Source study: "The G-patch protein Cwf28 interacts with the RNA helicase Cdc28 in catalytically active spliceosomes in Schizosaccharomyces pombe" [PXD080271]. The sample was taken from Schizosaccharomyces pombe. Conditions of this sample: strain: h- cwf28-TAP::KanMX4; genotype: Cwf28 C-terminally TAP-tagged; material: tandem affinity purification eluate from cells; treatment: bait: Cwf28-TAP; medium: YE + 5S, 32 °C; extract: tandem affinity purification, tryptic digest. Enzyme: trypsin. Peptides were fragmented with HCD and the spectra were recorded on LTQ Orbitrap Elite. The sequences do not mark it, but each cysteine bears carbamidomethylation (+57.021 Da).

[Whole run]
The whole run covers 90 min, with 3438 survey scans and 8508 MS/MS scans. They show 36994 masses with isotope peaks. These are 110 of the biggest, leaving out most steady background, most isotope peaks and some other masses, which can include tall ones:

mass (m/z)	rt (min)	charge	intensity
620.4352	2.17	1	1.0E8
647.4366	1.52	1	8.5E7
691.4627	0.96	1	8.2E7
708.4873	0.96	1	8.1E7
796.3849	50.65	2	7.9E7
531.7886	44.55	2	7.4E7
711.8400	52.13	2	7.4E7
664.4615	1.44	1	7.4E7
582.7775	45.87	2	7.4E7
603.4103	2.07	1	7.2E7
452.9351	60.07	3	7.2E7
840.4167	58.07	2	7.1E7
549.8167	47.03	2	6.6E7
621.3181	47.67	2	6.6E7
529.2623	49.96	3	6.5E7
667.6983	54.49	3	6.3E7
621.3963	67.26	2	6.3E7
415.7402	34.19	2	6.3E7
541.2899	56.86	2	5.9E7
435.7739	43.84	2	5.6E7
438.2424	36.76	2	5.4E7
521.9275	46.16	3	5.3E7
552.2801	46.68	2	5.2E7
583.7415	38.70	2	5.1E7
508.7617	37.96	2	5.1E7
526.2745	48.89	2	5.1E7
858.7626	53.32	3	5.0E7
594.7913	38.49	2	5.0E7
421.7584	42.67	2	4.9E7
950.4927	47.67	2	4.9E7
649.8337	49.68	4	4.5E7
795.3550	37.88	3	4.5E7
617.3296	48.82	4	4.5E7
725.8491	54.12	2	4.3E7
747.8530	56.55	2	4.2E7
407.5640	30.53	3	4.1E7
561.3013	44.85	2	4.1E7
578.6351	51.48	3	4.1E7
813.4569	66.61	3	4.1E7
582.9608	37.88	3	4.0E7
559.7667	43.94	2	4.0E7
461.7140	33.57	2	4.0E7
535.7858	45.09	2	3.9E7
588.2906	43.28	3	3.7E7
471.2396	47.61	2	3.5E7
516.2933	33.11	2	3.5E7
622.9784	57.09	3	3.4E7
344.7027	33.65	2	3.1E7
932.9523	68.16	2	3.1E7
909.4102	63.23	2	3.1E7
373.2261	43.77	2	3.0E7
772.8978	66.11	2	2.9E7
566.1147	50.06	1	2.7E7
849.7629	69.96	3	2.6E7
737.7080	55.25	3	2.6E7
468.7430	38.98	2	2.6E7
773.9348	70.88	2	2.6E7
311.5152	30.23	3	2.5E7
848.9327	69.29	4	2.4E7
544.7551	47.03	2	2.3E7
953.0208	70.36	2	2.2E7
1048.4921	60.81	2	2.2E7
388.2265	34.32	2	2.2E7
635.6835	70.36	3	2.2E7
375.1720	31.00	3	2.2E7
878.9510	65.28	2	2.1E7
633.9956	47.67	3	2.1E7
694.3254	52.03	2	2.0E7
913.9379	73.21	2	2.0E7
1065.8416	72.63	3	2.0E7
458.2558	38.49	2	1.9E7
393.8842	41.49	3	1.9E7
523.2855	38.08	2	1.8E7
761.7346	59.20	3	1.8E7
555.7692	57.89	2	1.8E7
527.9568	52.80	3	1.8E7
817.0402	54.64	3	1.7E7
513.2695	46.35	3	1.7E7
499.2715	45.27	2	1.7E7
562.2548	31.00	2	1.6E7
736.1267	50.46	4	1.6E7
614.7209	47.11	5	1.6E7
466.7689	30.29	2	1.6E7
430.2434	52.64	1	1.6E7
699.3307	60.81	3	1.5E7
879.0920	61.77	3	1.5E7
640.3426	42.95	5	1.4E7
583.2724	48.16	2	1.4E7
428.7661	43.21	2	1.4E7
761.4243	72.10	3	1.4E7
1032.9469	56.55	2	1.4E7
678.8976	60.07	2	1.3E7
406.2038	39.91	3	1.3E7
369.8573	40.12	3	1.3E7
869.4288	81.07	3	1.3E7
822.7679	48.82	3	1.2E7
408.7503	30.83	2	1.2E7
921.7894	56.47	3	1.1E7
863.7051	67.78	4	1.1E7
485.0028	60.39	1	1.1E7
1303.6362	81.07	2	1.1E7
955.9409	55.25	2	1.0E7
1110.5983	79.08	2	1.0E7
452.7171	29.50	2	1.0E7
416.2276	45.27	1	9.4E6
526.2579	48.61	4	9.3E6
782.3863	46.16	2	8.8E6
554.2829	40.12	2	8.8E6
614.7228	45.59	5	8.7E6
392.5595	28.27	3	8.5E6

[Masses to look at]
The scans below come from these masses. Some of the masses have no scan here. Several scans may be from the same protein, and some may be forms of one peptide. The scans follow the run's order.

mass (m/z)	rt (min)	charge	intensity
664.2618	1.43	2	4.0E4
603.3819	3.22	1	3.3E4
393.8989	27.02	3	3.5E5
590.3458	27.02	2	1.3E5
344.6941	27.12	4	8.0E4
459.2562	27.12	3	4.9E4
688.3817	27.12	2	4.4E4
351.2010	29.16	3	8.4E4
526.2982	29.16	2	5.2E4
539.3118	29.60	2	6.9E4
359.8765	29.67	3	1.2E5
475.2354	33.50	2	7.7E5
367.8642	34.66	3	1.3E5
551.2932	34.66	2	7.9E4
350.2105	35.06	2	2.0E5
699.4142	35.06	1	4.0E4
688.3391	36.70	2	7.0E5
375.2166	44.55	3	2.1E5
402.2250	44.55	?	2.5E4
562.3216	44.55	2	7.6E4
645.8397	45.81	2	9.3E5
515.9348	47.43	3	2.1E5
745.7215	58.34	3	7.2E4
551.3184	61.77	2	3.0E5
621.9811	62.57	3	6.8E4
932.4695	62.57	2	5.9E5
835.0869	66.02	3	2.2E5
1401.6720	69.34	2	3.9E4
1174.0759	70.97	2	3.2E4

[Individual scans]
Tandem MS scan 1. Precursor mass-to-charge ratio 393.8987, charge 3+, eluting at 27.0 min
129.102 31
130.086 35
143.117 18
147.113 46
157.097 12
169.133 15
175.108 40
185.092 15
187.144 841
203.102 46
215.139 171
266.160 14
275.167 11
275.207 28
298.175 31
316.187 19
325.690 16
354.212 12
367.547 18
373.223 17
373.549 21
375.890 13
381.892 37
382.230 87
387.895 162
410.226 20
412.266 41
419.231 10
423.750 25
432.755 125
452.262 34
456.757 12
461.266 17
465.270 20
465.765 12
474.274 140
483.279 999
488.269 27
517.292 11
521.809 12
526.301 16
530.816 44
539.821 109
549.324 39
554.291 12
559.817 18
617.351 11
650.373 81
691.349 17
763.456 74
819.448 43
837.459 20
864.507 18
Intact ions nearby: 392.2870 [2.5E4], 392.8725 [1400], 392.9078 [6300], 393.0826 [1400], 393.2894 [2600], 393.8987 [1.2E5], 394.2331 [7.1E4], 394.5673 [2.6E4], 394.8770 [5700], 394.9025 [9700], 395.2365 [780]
Interpreted peaks: y1 +K 147.11, y2 +K 275.21, y3 +H 412.27, y4 +H 549.32, y4++ 275.17, y5 +T 650.37, y5++ 325.69, y6 +L 763.46, y6++ 382.23, y7 +T 864.51, y7++ 432.76, y8++ +T 483.28, y9++ +L 539.82, b2 +TL 215.14, b3 +T 316.19, b9++ 517.29, y1-H2O 129.10, y1-NH3 130.09, y6-H2O++ 373.22, y7-H2O++ 423.75, y8-H2O++ 474.27, y9-H2O++ 530.82, b3-H2O 298.18, a2 187.14, precursor-H2O+++ 387.90, internal TT-CO 175.11, internal TT-H2O 185.09, internal TT 203.10, internal HK 266.16
Interpretation: TLTTLTHHKK
Assignment confidence: 0.99
Other contenders: none close
Protein: Pre-mRNA-splicing factor prp5 (prp5, O13615)

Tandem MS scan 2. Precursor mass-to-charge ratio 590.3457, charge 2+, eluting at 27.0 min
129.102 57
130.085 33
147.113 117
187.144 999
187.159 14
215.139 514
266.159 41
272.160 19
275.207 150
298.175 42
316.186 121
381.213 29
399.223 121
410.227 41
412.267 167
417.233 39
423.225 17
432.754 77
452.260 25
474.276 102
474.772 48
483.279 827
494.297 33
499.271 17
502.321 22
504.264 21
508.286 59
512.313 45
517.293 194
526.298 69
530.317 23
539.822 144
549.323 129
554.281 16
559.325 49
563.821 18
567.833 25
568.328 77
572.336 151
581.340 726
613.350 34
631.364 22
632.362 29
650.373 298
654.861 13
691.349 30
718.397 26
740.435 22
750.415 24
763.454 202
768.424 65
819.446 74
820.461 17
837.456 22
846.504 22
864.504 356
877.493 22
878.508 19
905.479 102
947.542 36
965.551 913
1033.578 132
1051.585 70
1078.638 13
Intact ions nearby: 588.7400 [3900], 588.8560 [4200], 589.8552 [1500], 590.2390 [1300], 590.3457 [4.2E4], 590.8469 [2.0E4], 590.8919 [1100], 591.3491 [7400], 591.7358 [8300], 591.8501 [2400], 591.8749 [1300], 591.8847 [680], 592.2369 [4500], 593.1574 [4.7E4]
The same neutral mass as scan 1, at another charge and at about the same time. Shared peaks include that scan's y3, y4, y5, y6, y7, y7++, y8++ and y9++.
Interpreted peaks: y1 +K 147.11, y2 +K 275.21, y3 +H 412.27, y4 +H 549.32, y5 +T 650.37, y6 +L 763.45, y7 +T 864.50, y7++ 432.75, y8 +T 965.55, y8++ 483.28, y9 +L 1078.64, y9++ 539.82, b2 +TL 215.14, b3 +T 316.19, b4 +T 417.23, b5 +L 530.32, b6 +T 631.36, b7 +H 768.42, b8 +H 905.48, b9 +K 1033.58, b9++ 517.29, y1-H2O 129.10, y1-NH3 130.09, y5-H2O 632.36, y8-H2O 947.54, y8-H2O++ 474.28, b3-H2O 298.18, b4-H2O 399.22, b6-H2O 613.35, b7-H2O 750.42, b9-H2O++ 508.29, a2 187.14, a5 502.32, a8 877.49, precursor-H2O++ 581.34, internal HK 266.16, internal THHK 504.26
Interpretation: TLTTLTHHKK
Assignment confidence: 0.99
Other contenders: none close
Protein: Pre-mRNA-splicing factor prp5 (prp5, O13615)

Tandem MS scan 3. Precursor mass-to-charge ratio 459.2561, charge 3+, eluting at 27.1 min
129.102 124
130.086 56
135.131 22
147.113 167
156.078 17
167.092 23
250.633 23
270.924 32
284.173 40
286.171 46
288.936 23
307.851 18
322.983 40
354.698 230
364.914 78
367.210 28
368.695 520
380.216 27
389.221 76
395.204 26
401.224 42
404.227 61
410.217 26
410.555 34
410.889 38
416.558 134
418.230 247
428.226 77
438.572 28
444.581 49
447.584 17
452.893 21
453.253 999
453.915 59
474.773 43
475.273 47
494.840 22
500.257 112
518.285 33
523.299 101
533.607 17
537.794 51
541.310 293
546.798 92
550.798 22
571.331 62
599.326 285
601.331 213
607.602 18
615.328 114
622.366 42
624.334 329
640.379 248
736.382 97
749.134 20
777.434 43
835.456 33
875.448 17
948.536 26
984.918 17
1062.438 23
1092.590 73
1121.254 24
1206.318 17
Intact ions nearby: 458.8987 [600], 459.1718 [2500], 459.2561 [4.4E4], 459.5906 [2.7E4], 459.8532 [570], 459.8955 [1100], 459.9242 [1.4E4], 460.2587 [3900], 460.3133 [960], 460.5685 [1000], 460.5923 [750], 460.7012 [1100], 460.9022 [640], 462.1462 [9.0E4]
Interpreted peaks: y1 +K 147.11, y2 +H 284.17, y4 +SG 428.23, y5 +L 541.31, y6 +V 640.38, y7 +H 777.43, y7++ 389.22, b4 500.26, b4++ 250.63, b5 +V 599.33, b6 +H 736.38, b6++ 368.70, b7 +V 835.46, b7++ 418.23, b8 +L 948.54, b8++ 474.77, b9++ +S 518.29, b10 +G 1092.59, b10++ 546.80, b11++ +H 615.33, y1-H2O 129.10, y1-NH3 130.09, y4-H2O 410.22, y5-H2O 523.30, y6-H2O 622.37, y7-H2O++ 380.22, y10-H2O++ 550.80, b10-H2O++ 537.79, a5 571.33, precursor-H2O+++ 453.25, internal LSGH 395.20, b8++ isotope 475.27
Interpretation: TRQNVHVLSGHK
Assignment confidence: 0.99
Other contenders: none close
Protein: Pre-mRNA-splicing factor prp5 (prp5, O13615)

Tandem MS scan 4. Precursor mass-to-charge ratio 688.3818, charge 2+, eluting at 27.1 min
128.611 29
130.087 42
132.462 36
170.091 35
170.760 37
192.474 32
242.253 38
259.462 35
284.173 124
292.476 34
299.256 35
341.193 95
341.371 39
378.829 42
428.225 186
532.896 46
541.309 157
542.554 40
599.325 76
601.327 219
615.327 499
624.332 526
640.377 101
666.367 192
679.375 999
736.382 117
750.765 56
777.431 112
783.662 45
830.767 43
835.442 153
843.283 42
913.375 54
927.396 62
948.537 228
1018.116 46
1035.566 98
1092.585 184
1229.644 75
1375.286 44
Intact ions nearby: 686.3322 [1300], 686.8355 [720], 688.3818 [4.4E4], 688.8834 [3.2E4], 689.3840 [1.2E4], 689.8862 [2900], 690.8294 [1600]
The same neutral mass as scan 3, at another charge and at about the same time. The peaks in common include that scan's b8, b10, b11++, y2, y4, y5, y6 and y7.
Interpreted peaks: y2 +HK 284.17, y3 +G 341.19, y4 +S 428.23, y5 +L 541.31, y6 +V 640.38, y7 +H 777.43, b5 599.33, b6 +H 736.38, b7 +V 835.44, b8 +L 948.54, b9 +S 1035.57, b10 +G 1092.59, b11 +H 1229.64, b11++ 615.33, y1-NH3 130.09, precursor-H2O++ 679.38
Interpretation: TRQNVHVLSGHK
Assignment confidence: 0.99
Other contenders: none close
Protein: Pre-mRNA-splicing factor prp5 (prp5, O13615)

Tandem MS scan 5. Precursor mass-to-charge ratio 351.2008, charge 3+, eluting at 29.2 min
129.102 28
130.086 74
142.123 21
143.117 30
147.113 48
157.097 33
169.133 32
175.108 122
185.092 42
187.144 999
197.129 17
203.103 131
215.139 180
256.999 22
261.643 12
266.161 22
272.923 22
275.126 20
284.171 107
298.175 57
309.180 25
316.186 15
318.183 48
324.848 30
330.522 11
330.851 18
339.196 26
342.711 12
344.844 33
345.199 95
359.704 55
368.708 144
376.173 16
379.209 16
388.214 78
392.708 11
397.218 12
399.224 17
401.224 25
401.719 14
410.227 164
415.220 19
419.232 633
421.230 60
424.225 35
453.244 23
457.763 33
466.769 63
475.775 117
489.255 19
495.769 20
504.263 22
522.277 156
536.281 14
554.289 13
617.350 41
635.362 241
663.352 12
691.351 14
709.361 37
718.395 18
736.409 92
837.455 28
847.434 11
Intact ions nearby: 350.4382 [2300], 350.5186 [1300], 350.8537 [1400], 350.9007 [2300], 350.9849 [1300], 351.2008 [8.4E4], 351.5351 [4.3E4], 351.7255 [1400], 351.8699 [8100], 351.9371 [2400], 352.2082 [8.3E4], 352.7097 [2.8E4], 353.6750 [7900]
Against scan 1, this peptide measures about 128.09 Da lighter. Recurring here: that scan's b2, b3 and y1. Moved by the same mass, divided by the ion's charge: that scan's b9++ to 453.24 (b8++ here), y3 to 284.17 (y2 here), y4 to 421.23 (y3 here), y5 to 522.28 (y4 here), y5++ to 261.64 (y4++ here).
Interpreted peaks: y1 +K 147.11, y2 +H 284.17, y3 +H 421.23, y4 +T 522.28, y4++ 261.64, y5 +L 635.36, y5++ 318.18, y6 +T 736.41, y6++ 368.71, y7 +T 837.46, y7++ 419.23, y8++ +L 475.78, b2 +TL 215.14, b3 +T 316.19, b8++ 453.24, y1-H2O 129.10, y1-NH3 130.09, y2-H2O 266.16, y4-H2O 504.26, y5-H2O 617.35, y5-H2O++ 309.18, y6-H2O 718.40, y6-H2O++ 359.70, y7-H2O++ 410.23, y8-H2O++ 466.77, b2-H2O 197.13, b3-H2O 298.18, b4-H2O 399.22, a2 187.14, precursor-H2O+++ 345.20, internal TT-CO 175.11, internal TT-H2O 185.09, internal TT 203.10, internal HH 275.13, internal THH 376.17, internal LTHH 489.26
Interpretation: TLTTLTHHK
Assignment confidence: 0.99
Other contenders: none close
Protein: Pre-mRNA-splicing factor prp5 (prp5, O13615)

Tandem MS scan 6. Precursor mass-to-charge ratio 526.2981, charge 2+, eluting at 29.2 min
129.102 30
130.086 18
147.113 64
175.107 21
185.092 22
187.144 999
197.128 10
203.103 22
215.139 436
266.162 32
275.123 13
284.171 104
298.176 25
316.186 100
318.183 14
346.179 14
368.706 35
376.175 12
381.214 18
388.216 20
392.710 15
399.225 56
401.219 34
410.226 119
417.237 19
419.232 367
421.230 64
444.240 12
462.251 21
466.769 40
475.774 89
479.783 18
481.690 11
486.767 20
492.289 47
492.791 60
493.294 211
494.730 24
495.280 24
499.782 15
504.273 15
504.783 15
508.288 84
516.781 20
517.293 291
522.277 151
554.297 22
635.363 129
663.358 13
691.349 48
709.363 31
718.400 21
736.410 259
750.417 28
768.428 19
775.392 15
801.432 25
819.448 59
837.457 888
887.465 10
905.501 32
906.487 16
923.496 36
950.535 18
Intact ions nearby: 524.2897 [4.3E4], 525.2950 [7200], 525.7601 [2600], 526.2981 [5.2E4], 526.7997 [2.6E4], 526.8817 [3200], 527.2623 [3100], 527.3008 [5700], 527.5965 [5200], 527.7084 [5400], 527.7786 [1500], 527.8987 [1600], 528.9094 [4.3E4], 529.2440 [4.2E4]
The same neutral mass as scan 5, at another charge and at about the same time. Recurring here: scan 5's y4, y5, y5++, y6, y6++, y7, y7++ and y8++.
Interpreted peaks: y1 +K 147.11, y2 +H 284.17, y3 +H 421.23, y4 +T 522.28, y5 +L 635.36, y5++ 318.18, y6 +T 736.41, y6++ 368.71, y7 +T 837.46, y7++ 419.23, y8 +L 950.54, y8++ 475.77, b2 +TL 215.14, b3 +T 316.19, b4 +T 417.24, b7 +LTH 768.43, y1-H2O 129.10, y1-NH3 130.09, y2-H2O 266.16, y4-H2O 504.27, y6-H2O 718.40, y7-H2O 819.45, y7-H2O++ 410.23, y8-H2O++ 466.77, b2-H2O 197.13, b3-H2O 298.18, b4-H2O 399.23, b7-H2O 750.42, b8-H2O 887.47, b8-H2O++ 444.24, a2 187.14, precursor-H2O++ 517.29, internal TT-CO 175.11, internal TT-H2O 185.09, internal TT 203.10, internal HH 275.12, internal THH 376.18
Interpretation: TLTTLTHHK
Assignment confidence: 0.99
Other contenders: none close
Protein: Pre-mRNA-splicing factor prp5 (prp5, O13615)

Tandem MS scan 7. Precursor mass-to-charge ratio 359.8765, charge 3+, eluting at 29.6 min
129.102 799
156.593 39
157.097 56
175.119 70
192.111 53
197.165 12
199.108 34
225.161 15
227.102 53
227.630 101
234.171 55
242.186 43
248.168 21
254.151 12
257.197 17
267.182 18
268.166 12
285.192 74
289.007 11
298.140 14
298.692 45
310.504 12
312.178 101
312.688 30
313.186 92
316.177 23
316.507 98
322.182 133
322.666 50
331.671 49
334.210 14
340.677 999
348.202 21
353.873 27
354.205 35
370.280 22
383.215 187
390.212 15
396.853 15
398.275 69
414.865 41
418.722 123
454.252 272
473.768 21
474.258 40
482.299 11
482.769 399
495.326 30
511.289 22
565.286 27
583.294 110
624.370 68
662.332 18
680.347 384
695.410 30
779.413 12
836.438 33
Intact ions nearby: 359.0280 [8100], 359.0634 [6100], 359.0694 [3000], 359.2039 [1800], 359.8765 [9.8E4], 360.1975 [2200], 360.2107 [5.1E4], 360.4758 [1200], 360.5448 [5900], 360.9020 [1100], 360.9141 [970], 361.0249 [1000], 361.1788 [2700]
Interpreted peaks: y1 +R 175.12, y2 +H 312.18, y2++ 156.59, y3 +A 383.22, y3++ 192.11, y4 +A 454.25, y4++ 227.63, y5 +E 583.29, y6 +P 680.35, y6++ 340.68, y7 +V 779.41, y7++ 390.21, y8 +G 836.44, y8++ 418.72, y9++ +K 482.77, y9+++ 322.18, b2 +IK 242.19, b4 +GV 398.28, b5 +P 495.33, b5++ 248.17, b6 +E 624.37, b6++ 312.69, b7 +A 695.41, y5-H2O 565.29, y6-H2O 662.33, y6-H2O++ 331.67, y9-H2O++ 473.77, y9-NH3++ 474.26, b2-NH3 225.16, a4 370.28, precursor-H2O+++ 353.87, precursor-NH3+++ 354.21, internal GV-CO 129.10, internal GV 157.10, internal PE-CO 199.11, internal PE 227.10, internal GVP 254.15, internal KGV 285.19, internal PEA 298.14
Interpretation: IKGVPEAAHR
Assignment confidence: 0.99
Other contenders: none close
Protein: Pre-mRNA-splicing factor prp5 (prp5, O13615)

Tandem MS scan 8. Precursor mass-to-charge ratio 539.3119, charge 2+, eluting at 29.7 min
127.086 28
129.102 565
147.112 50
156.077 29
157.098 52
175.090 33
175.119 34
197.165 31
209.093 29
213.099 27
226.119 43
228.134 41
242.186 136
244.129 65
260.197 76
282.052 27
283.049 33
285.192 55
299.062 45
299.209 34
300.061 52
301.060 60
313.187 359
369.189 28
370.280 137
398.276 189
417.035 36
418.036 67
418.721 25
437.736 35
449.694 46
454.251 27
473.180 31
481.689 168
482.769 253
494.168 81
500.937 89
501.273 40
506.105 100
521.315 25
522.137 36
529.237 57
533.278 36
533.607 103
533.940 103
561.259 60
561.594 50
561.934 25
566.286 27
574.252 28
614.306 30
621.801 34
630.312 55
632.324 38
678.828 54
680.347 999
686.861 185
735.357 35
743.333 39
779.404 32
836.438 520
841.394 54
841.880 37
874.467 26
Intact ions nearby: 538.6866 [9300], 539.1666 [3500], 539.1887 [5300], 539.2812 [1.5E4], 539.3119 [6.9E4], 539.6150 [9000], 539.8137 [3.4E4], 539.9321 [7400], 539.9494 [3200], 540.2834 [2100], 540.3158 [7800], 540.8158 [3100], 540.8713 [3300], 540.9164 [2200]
Same neutral mass as scan 7, in a different charge state and at about the same time. Recurring here: that scan's b2, b4, y1, y4, y6, y8, y8++ and y9++.
Interpreted peaks: y1 +R 175.12, y4 +AAH 454.25, y6 +PE 680.35, y8 +GV 836.44, y8++ 418.72, y9++ +K 482.77, b2 +IK 242.19, b3 +G 299.21, b4 +V 398.28, a4 370.28, internal KGV 285.19
Interpretation: IKGVPEAAHR
Assignment confidence: 0.99
Other contenders: none close
Protein: Pre-mRNA-splicing factor prp5 (prp5, O13615)

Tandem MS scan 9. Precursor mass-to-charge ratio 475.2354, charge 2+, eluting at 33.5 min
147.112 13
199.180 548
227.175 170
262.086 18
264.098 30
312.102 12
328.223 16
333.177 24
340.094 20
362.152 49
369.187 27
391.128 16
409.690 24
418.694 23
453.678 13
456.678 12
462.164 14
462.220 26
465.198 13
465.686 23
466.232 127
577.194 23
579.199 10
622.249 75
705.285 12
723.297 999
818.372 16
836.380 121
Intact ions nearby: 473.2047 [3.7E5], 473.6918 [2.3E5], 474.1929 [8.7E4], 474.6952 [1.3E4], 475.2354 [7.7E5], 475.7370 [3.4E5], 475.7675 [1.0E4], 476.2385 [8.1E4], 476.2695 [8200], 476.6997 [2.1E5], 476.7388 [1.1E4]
Interpreted peaks: y1 +K 147.11, y3 +AD 333.18, y4 +E 462.22, y5 +C 622.25, y6 +T 723.30, y6++ 362.15, y7 +I 836.38, y7++ 418.69, b2 +LI 227.18, b3 +T 328.22, y6-H2O 705.29, y7-H2O 818.37, y7-H2O++ 409.69, a2 199.18, precursor-H2O++ 466.23, internal TC 262.09, internal TCE 391.13, internal TCEA 462.16
Interpretation: LITCEADK
Assignment confidence: 0.99
Other contenders: none close
Protein: Pre-mRNA-splicing factor prp5 (prp5, O13615)

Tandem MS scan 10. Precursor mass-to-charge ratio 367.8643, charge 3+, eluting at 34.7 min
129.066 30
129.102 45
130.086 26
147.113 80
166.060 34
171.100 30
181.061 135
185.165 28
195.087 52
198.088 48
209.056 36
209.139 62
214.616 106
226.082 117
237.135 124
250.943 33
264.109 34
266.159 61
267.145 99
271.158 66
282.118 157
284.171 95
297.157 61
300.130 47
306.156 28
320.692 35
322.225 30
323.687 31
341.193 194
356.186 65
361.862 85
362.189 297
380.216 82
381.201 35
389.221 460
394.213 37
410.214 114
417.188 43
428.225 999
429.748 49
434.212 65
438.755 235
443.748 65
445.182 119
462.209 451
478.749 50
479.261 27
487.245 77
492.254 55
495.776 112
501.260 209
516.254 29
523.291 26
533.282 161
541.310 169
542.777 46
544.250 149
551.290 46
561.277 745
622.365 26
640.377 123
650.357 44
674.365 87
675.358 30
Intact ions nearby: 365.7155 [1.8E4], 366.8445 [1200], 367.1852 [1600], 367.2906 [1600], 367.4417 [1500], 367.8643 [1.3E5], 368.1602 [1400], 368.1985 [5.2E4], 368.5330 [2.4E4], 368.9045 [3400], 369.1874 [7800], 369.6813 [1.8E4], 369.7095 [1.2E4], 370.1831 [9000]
Against scan 3, this peptide measures about 274.18 Da lighter. Recurring here: that scan's y1, y2, y4, y5, y6 and y7++. Moved by the same mass, divided by the ion's charge: scan 3's b4 to 226.08 (b2 here), b6 to 462.21 (b4 here), b7 to 561.28 (b5 here), b8 to 674.37 (b6 here), b9++ to 381.20 (b7++ here).
Interpreted peaks: y1 +K 147.11, y2 +H 284.17, y3 +G 341.19, y3++ 171.10, y4 +S 428.23, y4++ 214.62, y5 +L 541.31, y5++ 271.16, y6 +V 640.38, y6++ 320.69, y7++ +H 389.22, y8++ +V 438.76, y9++ +N 495.78, b2 +(-17.03)-QN 226.08, b4 +VH 462.21, b5 +V 561.28, b6 +L 674.37, b7++ +S 381.20, y1-H2O 129.10, y1-NH3 130.09, y2-H2O 266.16, y2-NH3 267.15, y4-H2O 410.21, y6-H2O 622.37, y7-H2O++ 380.22, y8-H2O++ 429.75, b2-NH3 209.06, b4-NH3 445.18, b5-NH3 544.25, a2 198.09, a3 297.16, a4 434.21, a5 533.28, precursor-H2O+++ 361.86, precursor-NH3+++ 362.19, precursor++ 551.29, internal GH 195.09, internal VH-CO 209.14, internal VH 237.14, internal SGH-H2O 264.11, internal SGH 282.12
Interpretation: (-17.03)-QNVHVLSGHK
Assignment confidence: 0.99
Other contenders: none close
Protein: Pre-mRNA-splicing factor prp5 (prp5, O13615)

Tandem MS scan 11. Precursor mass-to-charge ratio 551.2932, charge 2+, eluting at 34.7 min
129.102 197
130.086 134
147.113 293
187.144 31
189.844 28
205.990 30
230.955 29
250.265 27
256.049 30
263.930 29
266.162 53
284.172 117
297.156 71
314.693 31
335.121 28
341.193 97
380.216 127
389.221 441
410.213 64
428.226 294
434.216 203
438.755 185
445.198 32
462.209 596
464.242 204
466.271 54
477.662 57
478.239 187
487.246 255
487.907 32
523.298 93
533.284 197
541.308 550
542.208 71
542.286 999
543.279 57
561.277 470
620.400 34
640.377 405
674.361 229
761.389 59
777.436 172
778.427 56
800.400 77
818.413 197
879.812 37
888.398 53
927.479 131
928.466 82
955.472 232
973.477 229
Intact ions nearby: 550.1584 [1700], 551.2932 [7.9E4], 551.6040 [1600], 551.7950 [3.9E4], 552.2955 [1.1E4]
The same neutral mass as scan 10, at another charge and at about the same time. The peaks in common include scan 10's y1, y2, y3, y4, y5, y6, y7++ and y8++.
Interpreted peaks: y1 +K 147.11, y2 +H 284.17, y3 +G 341.19, y4 +S 428.23, y5 +L 541.31, y6 +V 640.38, y7 +H 777.44, y7++ 389.22, y8++ +V 438.76, b4 462.21, b5 +V 561.28, b6 +L 674.36, b7 +S 761.39, b8 +G 818.41, b9 +H 955.47, b9++ 478.24, y1-H2O 129.10, y1-NH3 130.09, y2-H2O 266.16, y4-H2O 410.21, y5-H2O 523.30, y7-H2O++ 380.22, b8-H2O 800.40, a3 297.16, a4 434.22, a5 533.28, a9 927.48, precursor-H2O++ 542.29
Interpretation: (-17.03)-QNVHVLSGHK
Assignment confidence: 0.99
Other contenders: none close
Protein: Pre-mRNA-splicing factor prp5 (prp5, O13615)

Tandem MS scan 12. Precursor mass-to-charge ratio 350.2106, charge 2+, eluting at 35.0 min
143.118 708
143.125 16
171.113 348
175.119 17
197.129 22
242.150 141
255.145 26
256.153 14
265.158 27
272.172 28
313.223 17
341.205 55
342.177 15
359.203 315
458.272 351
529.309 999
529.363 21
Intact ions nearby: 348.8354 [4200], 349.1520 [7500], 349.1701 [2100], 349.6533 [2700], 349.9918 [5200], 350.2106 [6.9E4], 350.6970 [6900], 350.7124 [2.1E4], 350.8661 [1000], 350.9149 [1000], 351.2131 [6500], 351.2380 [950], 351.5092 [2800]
Interpreted peaks: y1 +R 175.12, y2 +P 272.17, y3 +S 359.20, y4 +V 458.27, y5 +A 529.31, y5++ 265.16, b2 +GL 171.11, b3 +A 242.15, y2-NH3 255.15, y3-NH3 342.18, y5-H2O++ 256.15, a2 143.12, precursor-H2O++ 341.21
Interpretation: GLAVSPR
Assignment confidence: 0.99
Other contenders: none close
Protein: Pre-mRNA-splicing factor prp5 (prp5, O13615)

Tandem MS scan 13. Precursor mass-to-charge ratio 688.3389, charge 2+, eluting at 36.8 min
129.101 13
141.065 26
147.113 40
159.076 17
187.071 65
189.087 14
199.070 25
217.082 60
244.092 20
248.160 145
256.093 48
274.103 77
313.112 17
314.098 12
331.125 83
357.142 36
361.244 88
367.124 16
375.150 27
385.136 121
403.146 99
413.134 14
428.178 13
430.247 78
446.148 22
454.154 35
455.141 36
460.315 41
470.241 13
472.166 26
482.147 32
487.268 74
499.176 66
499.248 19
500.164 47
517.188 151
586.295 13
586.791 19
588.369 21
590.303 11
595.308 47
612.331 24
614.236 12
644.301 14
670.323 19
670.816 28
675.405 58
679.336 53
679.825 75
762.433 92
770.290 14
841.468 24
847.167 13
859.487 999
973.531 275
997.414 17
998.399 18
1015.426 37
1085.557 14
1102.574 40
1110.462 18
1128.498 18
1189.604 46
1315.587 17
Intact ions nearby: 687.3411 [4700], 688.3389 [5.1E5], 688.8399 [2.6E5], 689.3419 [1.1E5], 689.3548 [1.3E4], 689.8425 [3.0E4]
Interpreted peaks: y1 +K 147.11, y2 +T 248.16, y3 +I 361.24, y4 +V 460.32, y5 +Q 588.37, y6 +S 675.41, y7 +S 762.43, y8 +P 859.49, y8++ 430.25, y9 +N 973.53, y9++ 487.27, y10 +E 1102.57, y11 +S 1189.60, y11++ 595.31, b2 +AD 187.07, b3 +S 274.10, b4 +E 403.15, b5 +N 517.19, b6 +P 614.24, b10 1015.43, y1-H2O 129.10, y11-H2O++ 586.30, y11-NH3++ 586.79, y12-NH3++ 644.30, b3-H2O 256.09, b4-H2O 385.14, b5-H2O 499.18, b5-NH3 500.16, b8-H2O 770.29, b10-H2O 997.41, b10-NH3 998.40, a2 159.08, a4 375.15, precursor-H2O++ 679.34, precursor-NH3++ 679.83, internal SE-CO 189.09, internal SE-H2O 199.07, internal SE 217.08, internal EN 244.09, internal SEN-H2O 313.11, internal SEN 331.13, internal SENP 428.18, internal DSEN 446.15, internal PSSQV 499.25, internal PSSQVI 612.33
Interpretation: ADSENPSSQVITK
Assignment confidence: 0.99
Other contenders: none close
Protein: Pre-mRNA-splicing factor prp5 (prp5, O13615)

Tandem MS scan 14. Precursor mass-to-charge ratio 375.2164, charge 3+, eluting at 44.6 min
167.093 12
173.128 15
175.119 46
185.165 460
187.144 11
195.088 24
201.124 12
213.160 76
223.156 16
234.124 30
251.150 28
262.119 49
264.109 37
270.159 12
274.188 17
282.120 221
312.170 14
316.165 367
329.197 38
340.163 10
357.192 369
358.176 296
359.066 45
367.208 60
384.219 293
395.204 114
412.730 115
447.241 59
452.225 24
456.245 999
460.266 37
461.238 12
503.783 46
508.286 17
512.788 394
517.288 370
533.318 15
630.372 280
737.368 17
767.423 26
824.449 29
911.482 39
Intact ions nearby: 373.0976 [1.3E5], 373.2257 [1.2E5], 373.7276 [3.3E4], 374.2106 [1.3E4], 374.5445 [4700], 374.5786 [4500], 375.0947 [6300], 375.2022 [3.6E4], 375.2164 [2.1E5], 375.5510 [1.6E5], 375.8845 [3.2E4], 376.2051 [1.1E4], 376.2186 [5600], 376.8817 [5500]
Interpreted peaks: y1 +R 175.12, y2 +V 274.19, y3 +W 460.27, y4 +G 517.29, y5 +L 630.37, y6 +H 767.42, y6++ 384.22, y7 +G 824.45, y7++ 412.73, y8 +S 911.48, y8++ 456.25, y9++ +I 512.79, b2 +VI 213.16, y8-H2O++ 447.24, y9-H2O++ 503.78, a2 185.17, internal GH-CO 167.09, internal IS-CO 173.13, internal GH 195.09, internal IS 201.12, internal HL-CO 223.16, internal HL 251.15, internal SGH-H2O 264.11, internal SGH 282.12, internal LGW 357.19, internal ISGH 395.20
Interpretation: VISGHLGWVR
Assignment confidence: 0.99
Other contenders: none close
Protein: Pre-mRNA-splicing factor prp5 (prp5, O13615)

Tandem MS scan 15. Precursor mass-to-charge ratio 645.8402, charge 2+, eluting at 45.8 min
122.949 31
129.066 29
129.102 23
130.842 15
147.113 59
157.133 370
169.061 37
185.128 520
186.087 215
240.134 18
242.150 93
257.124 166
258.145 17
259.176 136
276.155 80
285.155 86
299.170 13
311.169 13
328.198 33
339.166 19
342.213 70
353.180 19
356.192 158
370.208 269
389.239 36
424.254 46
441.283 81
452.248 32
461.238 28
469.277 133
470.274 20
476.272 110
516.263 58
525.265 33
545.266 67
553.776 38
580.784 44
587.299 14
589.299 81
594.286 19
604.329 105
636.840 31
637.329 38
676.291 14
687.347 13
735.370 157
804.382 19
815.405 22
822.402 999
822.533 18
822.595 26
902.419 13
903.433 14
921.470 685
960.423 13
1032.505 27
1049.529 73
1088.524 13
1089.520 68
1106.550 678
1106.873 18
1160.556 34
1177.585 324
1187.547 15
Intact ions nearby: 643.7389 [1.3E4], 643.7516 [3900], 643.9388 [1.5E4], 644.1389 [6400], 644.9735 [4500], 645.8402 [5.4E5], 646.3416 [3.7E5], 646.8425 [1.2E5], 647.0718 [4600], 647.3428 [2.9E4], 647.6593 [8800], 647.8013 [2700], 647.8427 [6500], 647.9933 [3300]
Interpreted peaks: y1 +K 147.11, y2 +E 276.16, y3 +L 389.24, y4 +S 476.27, y5 +Q 604.33, y6 +M 735.37, y7 +S 822.40, y8 +V 921.47, y8++ 461.24, y9 +Q 1049.53, y9++ 525.27, y10 +G 1106.55, y10++ 553.78, y11 +A 1177.59, y11++ 589.30, b2 +IA 185.13, b3 +G 242.15, b4 +Q 370.21, b5 +V 469.28, b7 +SM 687.35, b8 +Q 815.41, y1-H2O 129.10, y2-H2O 258.15, y5-NH3 587.30, y9-NH3 1032.51, y9-H2O++ 516.26, y10-NH3 1089.52, y10-NH3++ 545.27, y11-NH3 1160.56, y11-NH3++ 580.78, b4-NH3 353.18, b5-NH3 452.25, a2 157.13, a4 342.21, a5 441.28, precursor-H2O++ 636.84, precursor-NH3++ 637.33, internal AG 129.07, internal GQ 186.09, internal AGQ 257.12, internal GQV 285.16, internal AGQV 356.19
Interpretation: IAGQVSMQSLEK
Assignment confidence: 0.99
Other contenders: none close
Protein: Pre-mRNA-splicing factor prp5 (prp5, O13615)

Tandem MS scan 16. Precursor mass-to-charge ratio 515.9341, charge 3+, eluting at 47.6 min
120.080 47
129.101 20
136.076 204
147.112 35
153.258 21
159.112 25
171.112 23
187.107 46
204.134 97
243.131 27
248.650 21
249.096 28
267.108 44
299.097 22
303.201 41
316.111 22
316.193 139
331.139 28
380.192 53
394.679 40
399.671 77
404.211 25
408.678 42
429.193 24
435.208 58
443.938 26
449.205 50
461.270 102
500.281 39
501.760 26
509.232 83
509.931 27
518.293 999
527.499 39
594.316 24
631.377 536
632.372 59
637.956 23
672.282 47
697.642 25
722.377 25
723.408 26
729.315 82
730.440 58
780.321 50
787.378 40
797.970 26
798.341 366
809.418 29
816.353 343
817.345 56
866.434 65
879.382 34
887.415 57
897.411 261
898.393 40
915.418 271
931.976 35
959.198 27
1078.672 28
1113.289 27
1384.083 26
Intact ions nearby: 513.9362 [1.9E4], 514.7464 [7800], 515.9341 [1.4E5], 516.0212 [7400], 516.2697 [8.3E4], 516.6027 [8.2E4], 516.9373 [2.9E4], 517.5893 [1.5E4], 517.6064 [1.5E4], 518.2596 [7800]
Interpreted peaks: y1 +K 147.11, y2 +G 204.13, y3 +V 303.20, y5 +GT 461.27, y6 +G 518.29, y7 +L 631.38, y7++ 316.19, y8 +V 730.44, b2 +EH 267.11, b3 +L 380.19, b4 +E 509.23, b6 +YG 729.32, b7 +S 816.35, b7++ 408.68, b8 +V 915.42, y1-H2O 129.10, y2-NH3 187.11, y6-H2O 500.28, b2-H2O 249.10, b7-H2O 798.34, b7-H2O++ 399.67, b8-H2O 897.41, b8-H2O++ 449.21, precursor-H2O+++ 509.93, internal LG 171.11, internal LE 243.13, imm. Y 136.08
Interpretation: EHLEYGSVLGGTVGK
Assignment confidence: 0.99
Other contenders: none close
Protein: Pre-mRNA-splicing factor prp5 (prp5, O13615)

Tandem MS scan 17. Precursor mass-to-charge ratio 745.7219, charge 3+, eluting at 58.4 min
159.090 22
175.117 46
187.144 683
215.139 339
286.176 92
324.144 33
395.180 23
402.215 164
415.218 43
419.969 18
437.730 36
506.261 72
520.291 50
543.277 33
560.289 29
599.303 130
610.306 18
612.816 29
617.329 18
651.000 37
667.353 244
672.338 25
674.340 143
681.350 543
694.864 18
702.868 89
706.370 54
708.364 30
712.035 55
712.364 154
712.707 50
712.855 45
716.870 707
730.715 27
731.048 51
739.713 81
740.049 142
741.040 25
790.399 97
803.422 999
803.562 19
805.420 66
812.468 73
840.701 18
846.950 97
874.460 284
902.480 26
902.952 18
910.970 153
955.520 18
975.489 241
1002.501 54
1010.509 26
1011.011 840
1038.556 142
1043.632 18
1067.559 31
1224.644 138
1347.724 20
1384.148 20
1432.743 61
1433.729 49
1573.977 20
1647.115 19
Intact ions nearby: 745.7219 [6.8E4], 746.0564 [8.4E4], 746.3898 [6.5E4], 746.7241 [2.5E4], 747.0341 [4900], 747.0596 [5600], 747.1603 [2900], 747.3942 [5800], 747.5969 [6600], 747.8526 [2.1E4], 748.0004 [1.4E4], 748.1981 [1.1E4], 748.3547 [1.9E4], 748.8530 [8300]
Interpreted peaks: y1 +R 175.12, y4 +TLM 520.29, y5 +W 706.37, y6 +P 803.42, y6++ 402.22, y7 +A 874.46, y7++ 437.73, y8++ +H 506.26, y9++ +W 599.30, y12++ +RPE 790.40, y13++ +I 846.95, y14++ +Q 910.97, y15++ +E 975.49, y16++ +A 1011.01, y16+++ 674.34, y17++ +L 1067.56, y17+++ 712.04, b2 +TL 215.14, b3 +A 286.18, b4 +E 415.22, b5 +Q 543.28, b7 +IR 812.47, b9 +PE 1038.56, b10 +W 1224.64, b10++ 612.82, b11++ +H 681.35, b12 +A 1432.74, b12++ 716.87, y16-NH3++ 1002.50, a2 187.14, precursor-H2O+++ 739.71, precursor-NH3+++ 740.05, internal WH 324.14, internal WHA 395.18, imm. W 159.09
Interpretation: TLAEQIRPEWHAPWTLMR
Assignment confidence: 0.99
Other contenders: none close
Protein: Pre-mRNA-splicing factor prp5 (prp5, O13615)

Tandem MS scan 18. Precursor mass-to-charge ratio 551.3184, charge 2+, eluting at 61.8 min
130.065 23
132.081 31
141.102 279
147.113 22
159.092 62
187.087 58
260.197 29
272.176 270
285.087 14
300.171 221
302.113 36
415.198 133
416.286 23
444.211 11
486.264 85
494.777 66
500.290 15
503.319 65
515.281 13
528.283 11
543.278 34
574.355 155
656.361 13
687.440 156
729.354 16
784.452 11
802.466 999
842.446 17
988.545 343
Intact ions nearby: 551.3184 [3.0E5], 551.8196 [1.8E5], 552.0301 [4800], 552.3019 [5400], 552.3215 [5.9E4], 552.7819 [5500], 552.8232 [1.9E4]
Interpreted peaks: y1 +K 147.11, y2 +L 260.20, y4 +GV 416.29, y5 +S 503.32, y6 +A 574.36, y7 +L 687.44, y8 +D 802.47, y9 +W 988.55, y9++ 494.78, b2 +IW 300.17, b3 +D 415.20, b4 +L 528.28, b8 842.45, y8-H2O 784.45, y9-NH3++ 486.26, a2 272.18, a4 500.29, internal WD 302.11, imm. W 159.09
Interpretation: IWDLASGVLK
Assignment confidence: 0.99
Other contenders: none close
Protein: Pre-mRNA-splicing factor prp5 (prp5, O13615)

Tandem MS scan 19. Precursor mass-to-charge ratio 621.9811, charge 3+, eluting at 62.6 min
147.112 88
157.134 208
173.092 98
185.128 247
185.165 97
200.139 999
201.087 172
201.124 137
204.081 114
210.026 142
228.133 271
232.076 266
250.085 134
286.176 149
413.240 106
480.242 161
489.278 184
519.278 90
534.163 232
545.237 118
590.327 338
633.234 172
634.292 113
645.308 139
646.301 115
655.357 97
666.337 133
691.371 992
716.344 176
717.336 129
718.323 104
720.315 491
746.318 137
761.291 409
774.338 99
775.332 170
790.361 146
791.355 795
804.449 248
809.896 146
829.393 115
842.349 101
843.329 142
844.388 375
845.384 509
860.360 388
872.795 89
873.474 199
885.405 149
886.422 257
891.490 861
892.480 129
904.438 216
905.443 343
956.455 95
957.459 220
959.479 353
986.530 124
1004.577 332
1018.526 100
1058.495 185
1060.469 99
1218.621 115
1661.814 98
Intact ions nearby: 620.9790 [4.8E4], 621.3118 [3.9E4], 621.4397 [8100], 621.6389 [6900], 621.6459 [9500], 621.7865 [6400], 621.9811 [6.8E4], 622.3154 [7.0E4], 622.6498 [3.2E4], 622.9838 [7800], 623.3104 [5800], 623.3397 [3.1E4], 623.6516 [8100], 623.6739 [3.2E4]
Interpreted peaks: y4 489.28, y5 +T 590.33, y6 +T 691.37, y7 +L 804.45, y8 +S 891.49, y9 +L 1004.58, b2 +NI 228.13, b7 761.29, b8 +V 860.36, b10 +LS 1060.47, y8-H2O 873.47, y15-H2O++ 809.90, b8-H2O 842.35, b8-NH3 843.33, a2 200.14
Interpretation: NISDDTDVLSLTTNSLR
Assignment confidence: 0.99
Other contenders: none close
Protein: Pre-mRNA-splicing factor prp5 (prp5, O13615)

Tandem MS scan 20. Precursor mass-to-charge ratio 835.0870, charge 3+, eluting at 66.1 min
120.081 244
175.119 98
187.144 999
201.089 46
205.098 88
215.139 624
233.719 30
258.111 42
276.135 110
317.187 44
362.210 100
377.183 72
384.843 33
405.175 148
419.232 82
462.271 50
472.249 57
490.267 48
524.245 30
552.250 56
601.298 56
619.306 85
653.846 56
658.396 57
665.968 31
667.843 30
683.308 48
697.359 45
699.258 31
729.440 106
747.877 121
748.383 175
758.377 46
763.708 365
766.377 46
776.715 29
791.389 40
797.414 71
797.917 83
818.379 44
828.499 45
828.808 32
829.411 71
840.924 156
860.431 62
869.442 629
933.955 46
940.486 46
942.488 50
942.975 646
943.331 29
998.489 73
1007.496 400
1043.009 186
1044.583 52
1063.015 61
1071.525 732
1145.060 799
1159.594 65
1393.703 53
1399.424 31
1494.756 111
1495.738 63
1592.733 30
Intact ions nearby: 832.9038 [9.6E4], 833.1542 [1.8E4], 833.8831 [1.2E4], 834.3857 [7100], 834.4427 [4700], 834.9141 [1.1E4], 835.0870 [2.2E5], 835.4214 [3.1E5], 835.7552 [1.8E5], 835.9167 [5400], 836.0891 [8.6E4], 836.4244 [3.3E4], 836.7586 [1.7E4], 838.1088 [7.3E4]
Interpreted peaks: y1 +R 175.12, y5 658.40, y6 +A 729.44, y7 +V 828.50, y9 +DT 1044.58, y10 +D 1159.59, y11++ +F 653.85, y12 +S 1393.70, y12++ 697.36, y13 +T 1494.76, y13++ 747.88, y14++ +V 797.41, y15++ +S 840.92, y16++ +G 869.44, y17++ +F 942.98, y18++ +E 1007.50, y19++ +A 1043.01, y20++ +G 1071.53, y21++ +F 1145.06, y21+++ 763.71, b2 +TL 215.14, b3 +F 362.21, b4 +G 419.23, b5 +A 490.27, b6 +E 619.31, b7 +F 766.38, y16-H2O++ 860.43, y17-H2O++ 933.96, y18-H2O++ 998.49, y20-NH3++ 1063.02, b5-H2O 472.25, b6-H2O 601.30, a2 187.14, a5 462.27, precursor-NH3+++ 829.41, internal AE 201.09, internal FG 205.10, internal GAE 258.11, internal FGA 276.14, internal FGAE 405.18, imm. F 120.08, y13++ isotope 748.38, y14++ isotope 797.92
Interpretation: TLFGAEFGSVTSFDDTVAQNLKR
Assignment confidence: 0.99
Other contenders: none close
Protein: Pre-mRNA-splicing factor prp5 (prp5, O13615)

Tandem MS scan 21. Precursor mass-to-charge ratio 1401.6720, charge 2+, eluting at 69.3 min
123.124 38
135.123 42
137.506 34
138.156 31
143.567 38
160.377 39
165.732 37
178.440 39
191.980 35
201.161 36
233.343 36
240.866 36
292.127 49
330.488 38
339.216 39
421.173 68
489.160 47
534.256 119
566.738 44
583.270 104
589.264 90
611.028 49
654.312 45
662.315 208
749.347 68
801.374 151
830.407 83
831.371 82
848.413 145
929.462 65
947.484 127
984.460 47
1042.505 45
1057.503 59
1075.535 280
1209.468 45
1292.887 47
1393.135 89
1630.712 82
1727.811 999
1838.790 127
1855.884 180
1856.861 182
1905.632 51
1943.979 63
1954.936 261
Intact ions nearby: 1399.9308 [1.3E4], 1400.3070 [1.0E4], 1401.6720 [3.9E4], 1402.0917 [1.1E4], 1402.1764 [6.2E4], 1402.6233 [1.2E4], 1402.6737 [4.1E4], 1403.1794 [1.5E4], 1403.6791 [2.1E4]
Interpreted peaks: y5 583.27, y6 +A 654.31, y7 +F 801.37, y10 +AGI 1042.51, y17 1727.81, y18 +Q 1855.88, y19 +V 1954.94, b2 +YQ 292.13, b3 +E 421.17, b4 +L 534.26, b5 +Q 662.32, b6 +S 749.35, b7 +V 848.41, b8 +V 947.48, b9 +Q 1075.54, b7-H2O 830.41, b8-H2O 929.46
Interpretation: YQELQSVVQPGSLDSEAGIFASSFDK
Assignment confidence: 0.90
Other contenders: none close
Protein: Pre-mRNA-splicing factor prp5 (prp5, O13615)

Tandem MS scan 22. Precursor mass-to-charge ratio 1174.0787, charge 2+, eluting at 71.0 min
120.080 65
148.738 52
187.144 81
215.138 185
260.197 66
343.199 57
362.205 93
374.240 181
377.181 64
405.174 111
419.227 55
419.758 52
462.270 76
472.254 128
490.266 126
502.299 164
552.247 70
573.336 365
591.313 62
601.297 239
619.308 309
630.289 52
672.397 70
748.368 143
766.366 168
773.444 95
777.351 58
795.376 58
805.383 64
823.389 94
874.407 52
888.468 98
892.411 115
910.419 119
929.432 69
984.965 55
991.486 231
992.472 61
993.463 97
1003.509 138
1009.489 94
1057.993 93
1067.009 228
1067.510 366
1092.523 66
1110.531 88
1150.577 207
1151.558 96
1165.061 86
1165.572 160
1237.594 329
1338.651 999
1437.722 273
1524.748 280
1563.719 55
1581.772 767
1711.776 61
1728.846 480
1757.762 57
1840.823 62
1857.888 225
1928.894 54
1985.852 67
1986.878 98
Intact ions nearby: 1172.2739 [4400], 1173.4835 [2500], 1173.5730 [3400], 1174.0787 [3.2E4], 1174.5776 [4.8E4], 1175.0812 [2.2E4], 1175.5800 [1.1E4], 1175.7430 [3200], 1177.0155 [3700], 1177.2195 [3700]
Against scan 20, the neutral mass is about 156.10 Da lighter. Recurring here: scan 20's b2, b3, b4, b5, b6 and b7. Moved by the same mass: scan 20's y5 to 502.30 (y4 here), y6 to 573.34 (y5 here), y7 to 672.40 (y6 here), y9 to 888.47 (y8 here), y10 to 1003.51 (y9 here).
Interpreted peaks: y2 +LK 260.20, y3 +N 374.24, y4 +Q 502.30, y5 +A 573.34, y6 +V 672.40, y7 +T 773.44, y8 +D 888.47, y9 +D 1003.51, y10 +F 1150.58, y11 +S 1237.59, y12 +T 1338.65, y13 +V 1437.72, y14 +S 1524.75, y15 +G 1581.77, y16 +F 1728.85, y17 +E 1857.89, y17++ 929.43, y18 +A 1928.89, y19++ +G 993.46, y20++ +F 1067.01, b2 +TL 215.14, b3 +F 362.21, b4 +G 419.23, b5 +A 490.27, b6 +E 619.31, b7 +F 766.37, b8 +G 823.39, b9 +S 910.42, b10 +V 1009.49, b11 +T 1110.53, y19-NH3++ 984.97, y20-H2O++ 1057.99, b5-H2O 472.25, b6-H2O 601.30, b7-H2O 748.37, b8-H2O 805.38, b9-H2O 892.41, b10-H2O 991.49, b11-H2O 1092.52, a2 187.14, a5 462.27, a6 591.31, precursor-H2O++ 1165.06, precursor-NH3++ 1165.57, internal FGAE 405.17, imm. F 120.08, y20++ isotope 1067.51
Interpretation: TLFGAEFGSVTSFDDTVAQNLK
Assignment confidence: 0.99
Other contenders: none close
Protein: Pre-mRNA-splicing factor prp5 (prp5, O13615)

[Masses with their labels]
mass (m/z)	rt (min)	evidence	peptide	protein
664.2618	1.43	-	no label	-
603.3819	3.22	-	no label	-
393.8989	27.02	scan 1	TLTTLTHHKK	prp5
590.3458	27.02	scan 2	TLTTLTHHKK	prp5
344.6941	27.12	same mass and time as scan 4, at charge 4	TRQNVHVLSGHK	prp5
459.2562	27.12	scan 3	TRQNVHVLSGHK	prp5
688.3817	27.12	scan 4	TRQNVHVLSGHK	prp5
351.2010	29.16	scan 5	TLTTLTHHK	prp5
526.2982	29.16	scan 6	TLTTLTHHK	prp5
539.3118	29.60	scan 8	IKGVPEAAHR	prp5
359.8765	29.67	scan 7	IKGVPEAAHR	prp5
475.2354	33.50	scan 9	LITCEADK	prp5
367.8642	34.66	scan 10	(-17.03)-QNVHVLSGHK	prp5
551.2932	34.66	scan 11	(-17.03)-QNVHVLSGHK	prp5
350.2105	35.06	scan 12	GLAVSPR	prp5
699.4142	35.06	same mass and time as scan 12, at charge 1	GLAVSPR	prp5
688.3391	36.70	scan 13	ADSENPSSQVITK	prp5
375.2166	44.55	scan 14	VISGHLGWVR	prp5
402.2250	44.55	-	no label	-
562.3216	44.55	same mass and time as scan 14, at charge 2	VISGHLGWVR	prp5
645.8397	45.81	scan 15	IAGQVSMQSLEK	prp5
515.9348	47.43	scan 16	EHLEYGSVLGGTVGK	prp5
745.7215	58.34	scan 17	TLAEQIRPEWHAPWTLMR	prp5
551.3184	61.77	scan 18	IWDLASGVLK	prp5
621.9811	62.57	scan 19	NISDDTDVLSLTTNSLR	prp5
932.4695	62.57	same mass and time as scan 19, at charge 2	NISDDTDVLSLTTNSLR	prp5
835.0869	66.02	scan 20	TLFGAEFGSVTSFDDTVAQNLKR	prp5
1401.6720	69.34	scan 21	YQELQSVVQPGSLDSEAGIFASSFDK	prp5
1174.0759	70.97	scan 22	TLFGAEFGSVTSFDDTVAQNLK	prp5

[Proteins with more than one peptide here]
- Scans 1, 2, 3, 4, 5, 6, 7, 8, 9, 10, 11, 12, 13, 14, 15, 16, 17, 18, 19, 20, 21 and 22: 17 peptides of Pre-mRNA-splicing factor prp5 (prp5, O13615). These scans cover residues 6-22, 26-48, 52-66, 86-98, 106-127, 140-167, 189-198, 210-216, 278-289, 323-332, 406-431 and 436-443 of its 473 residues.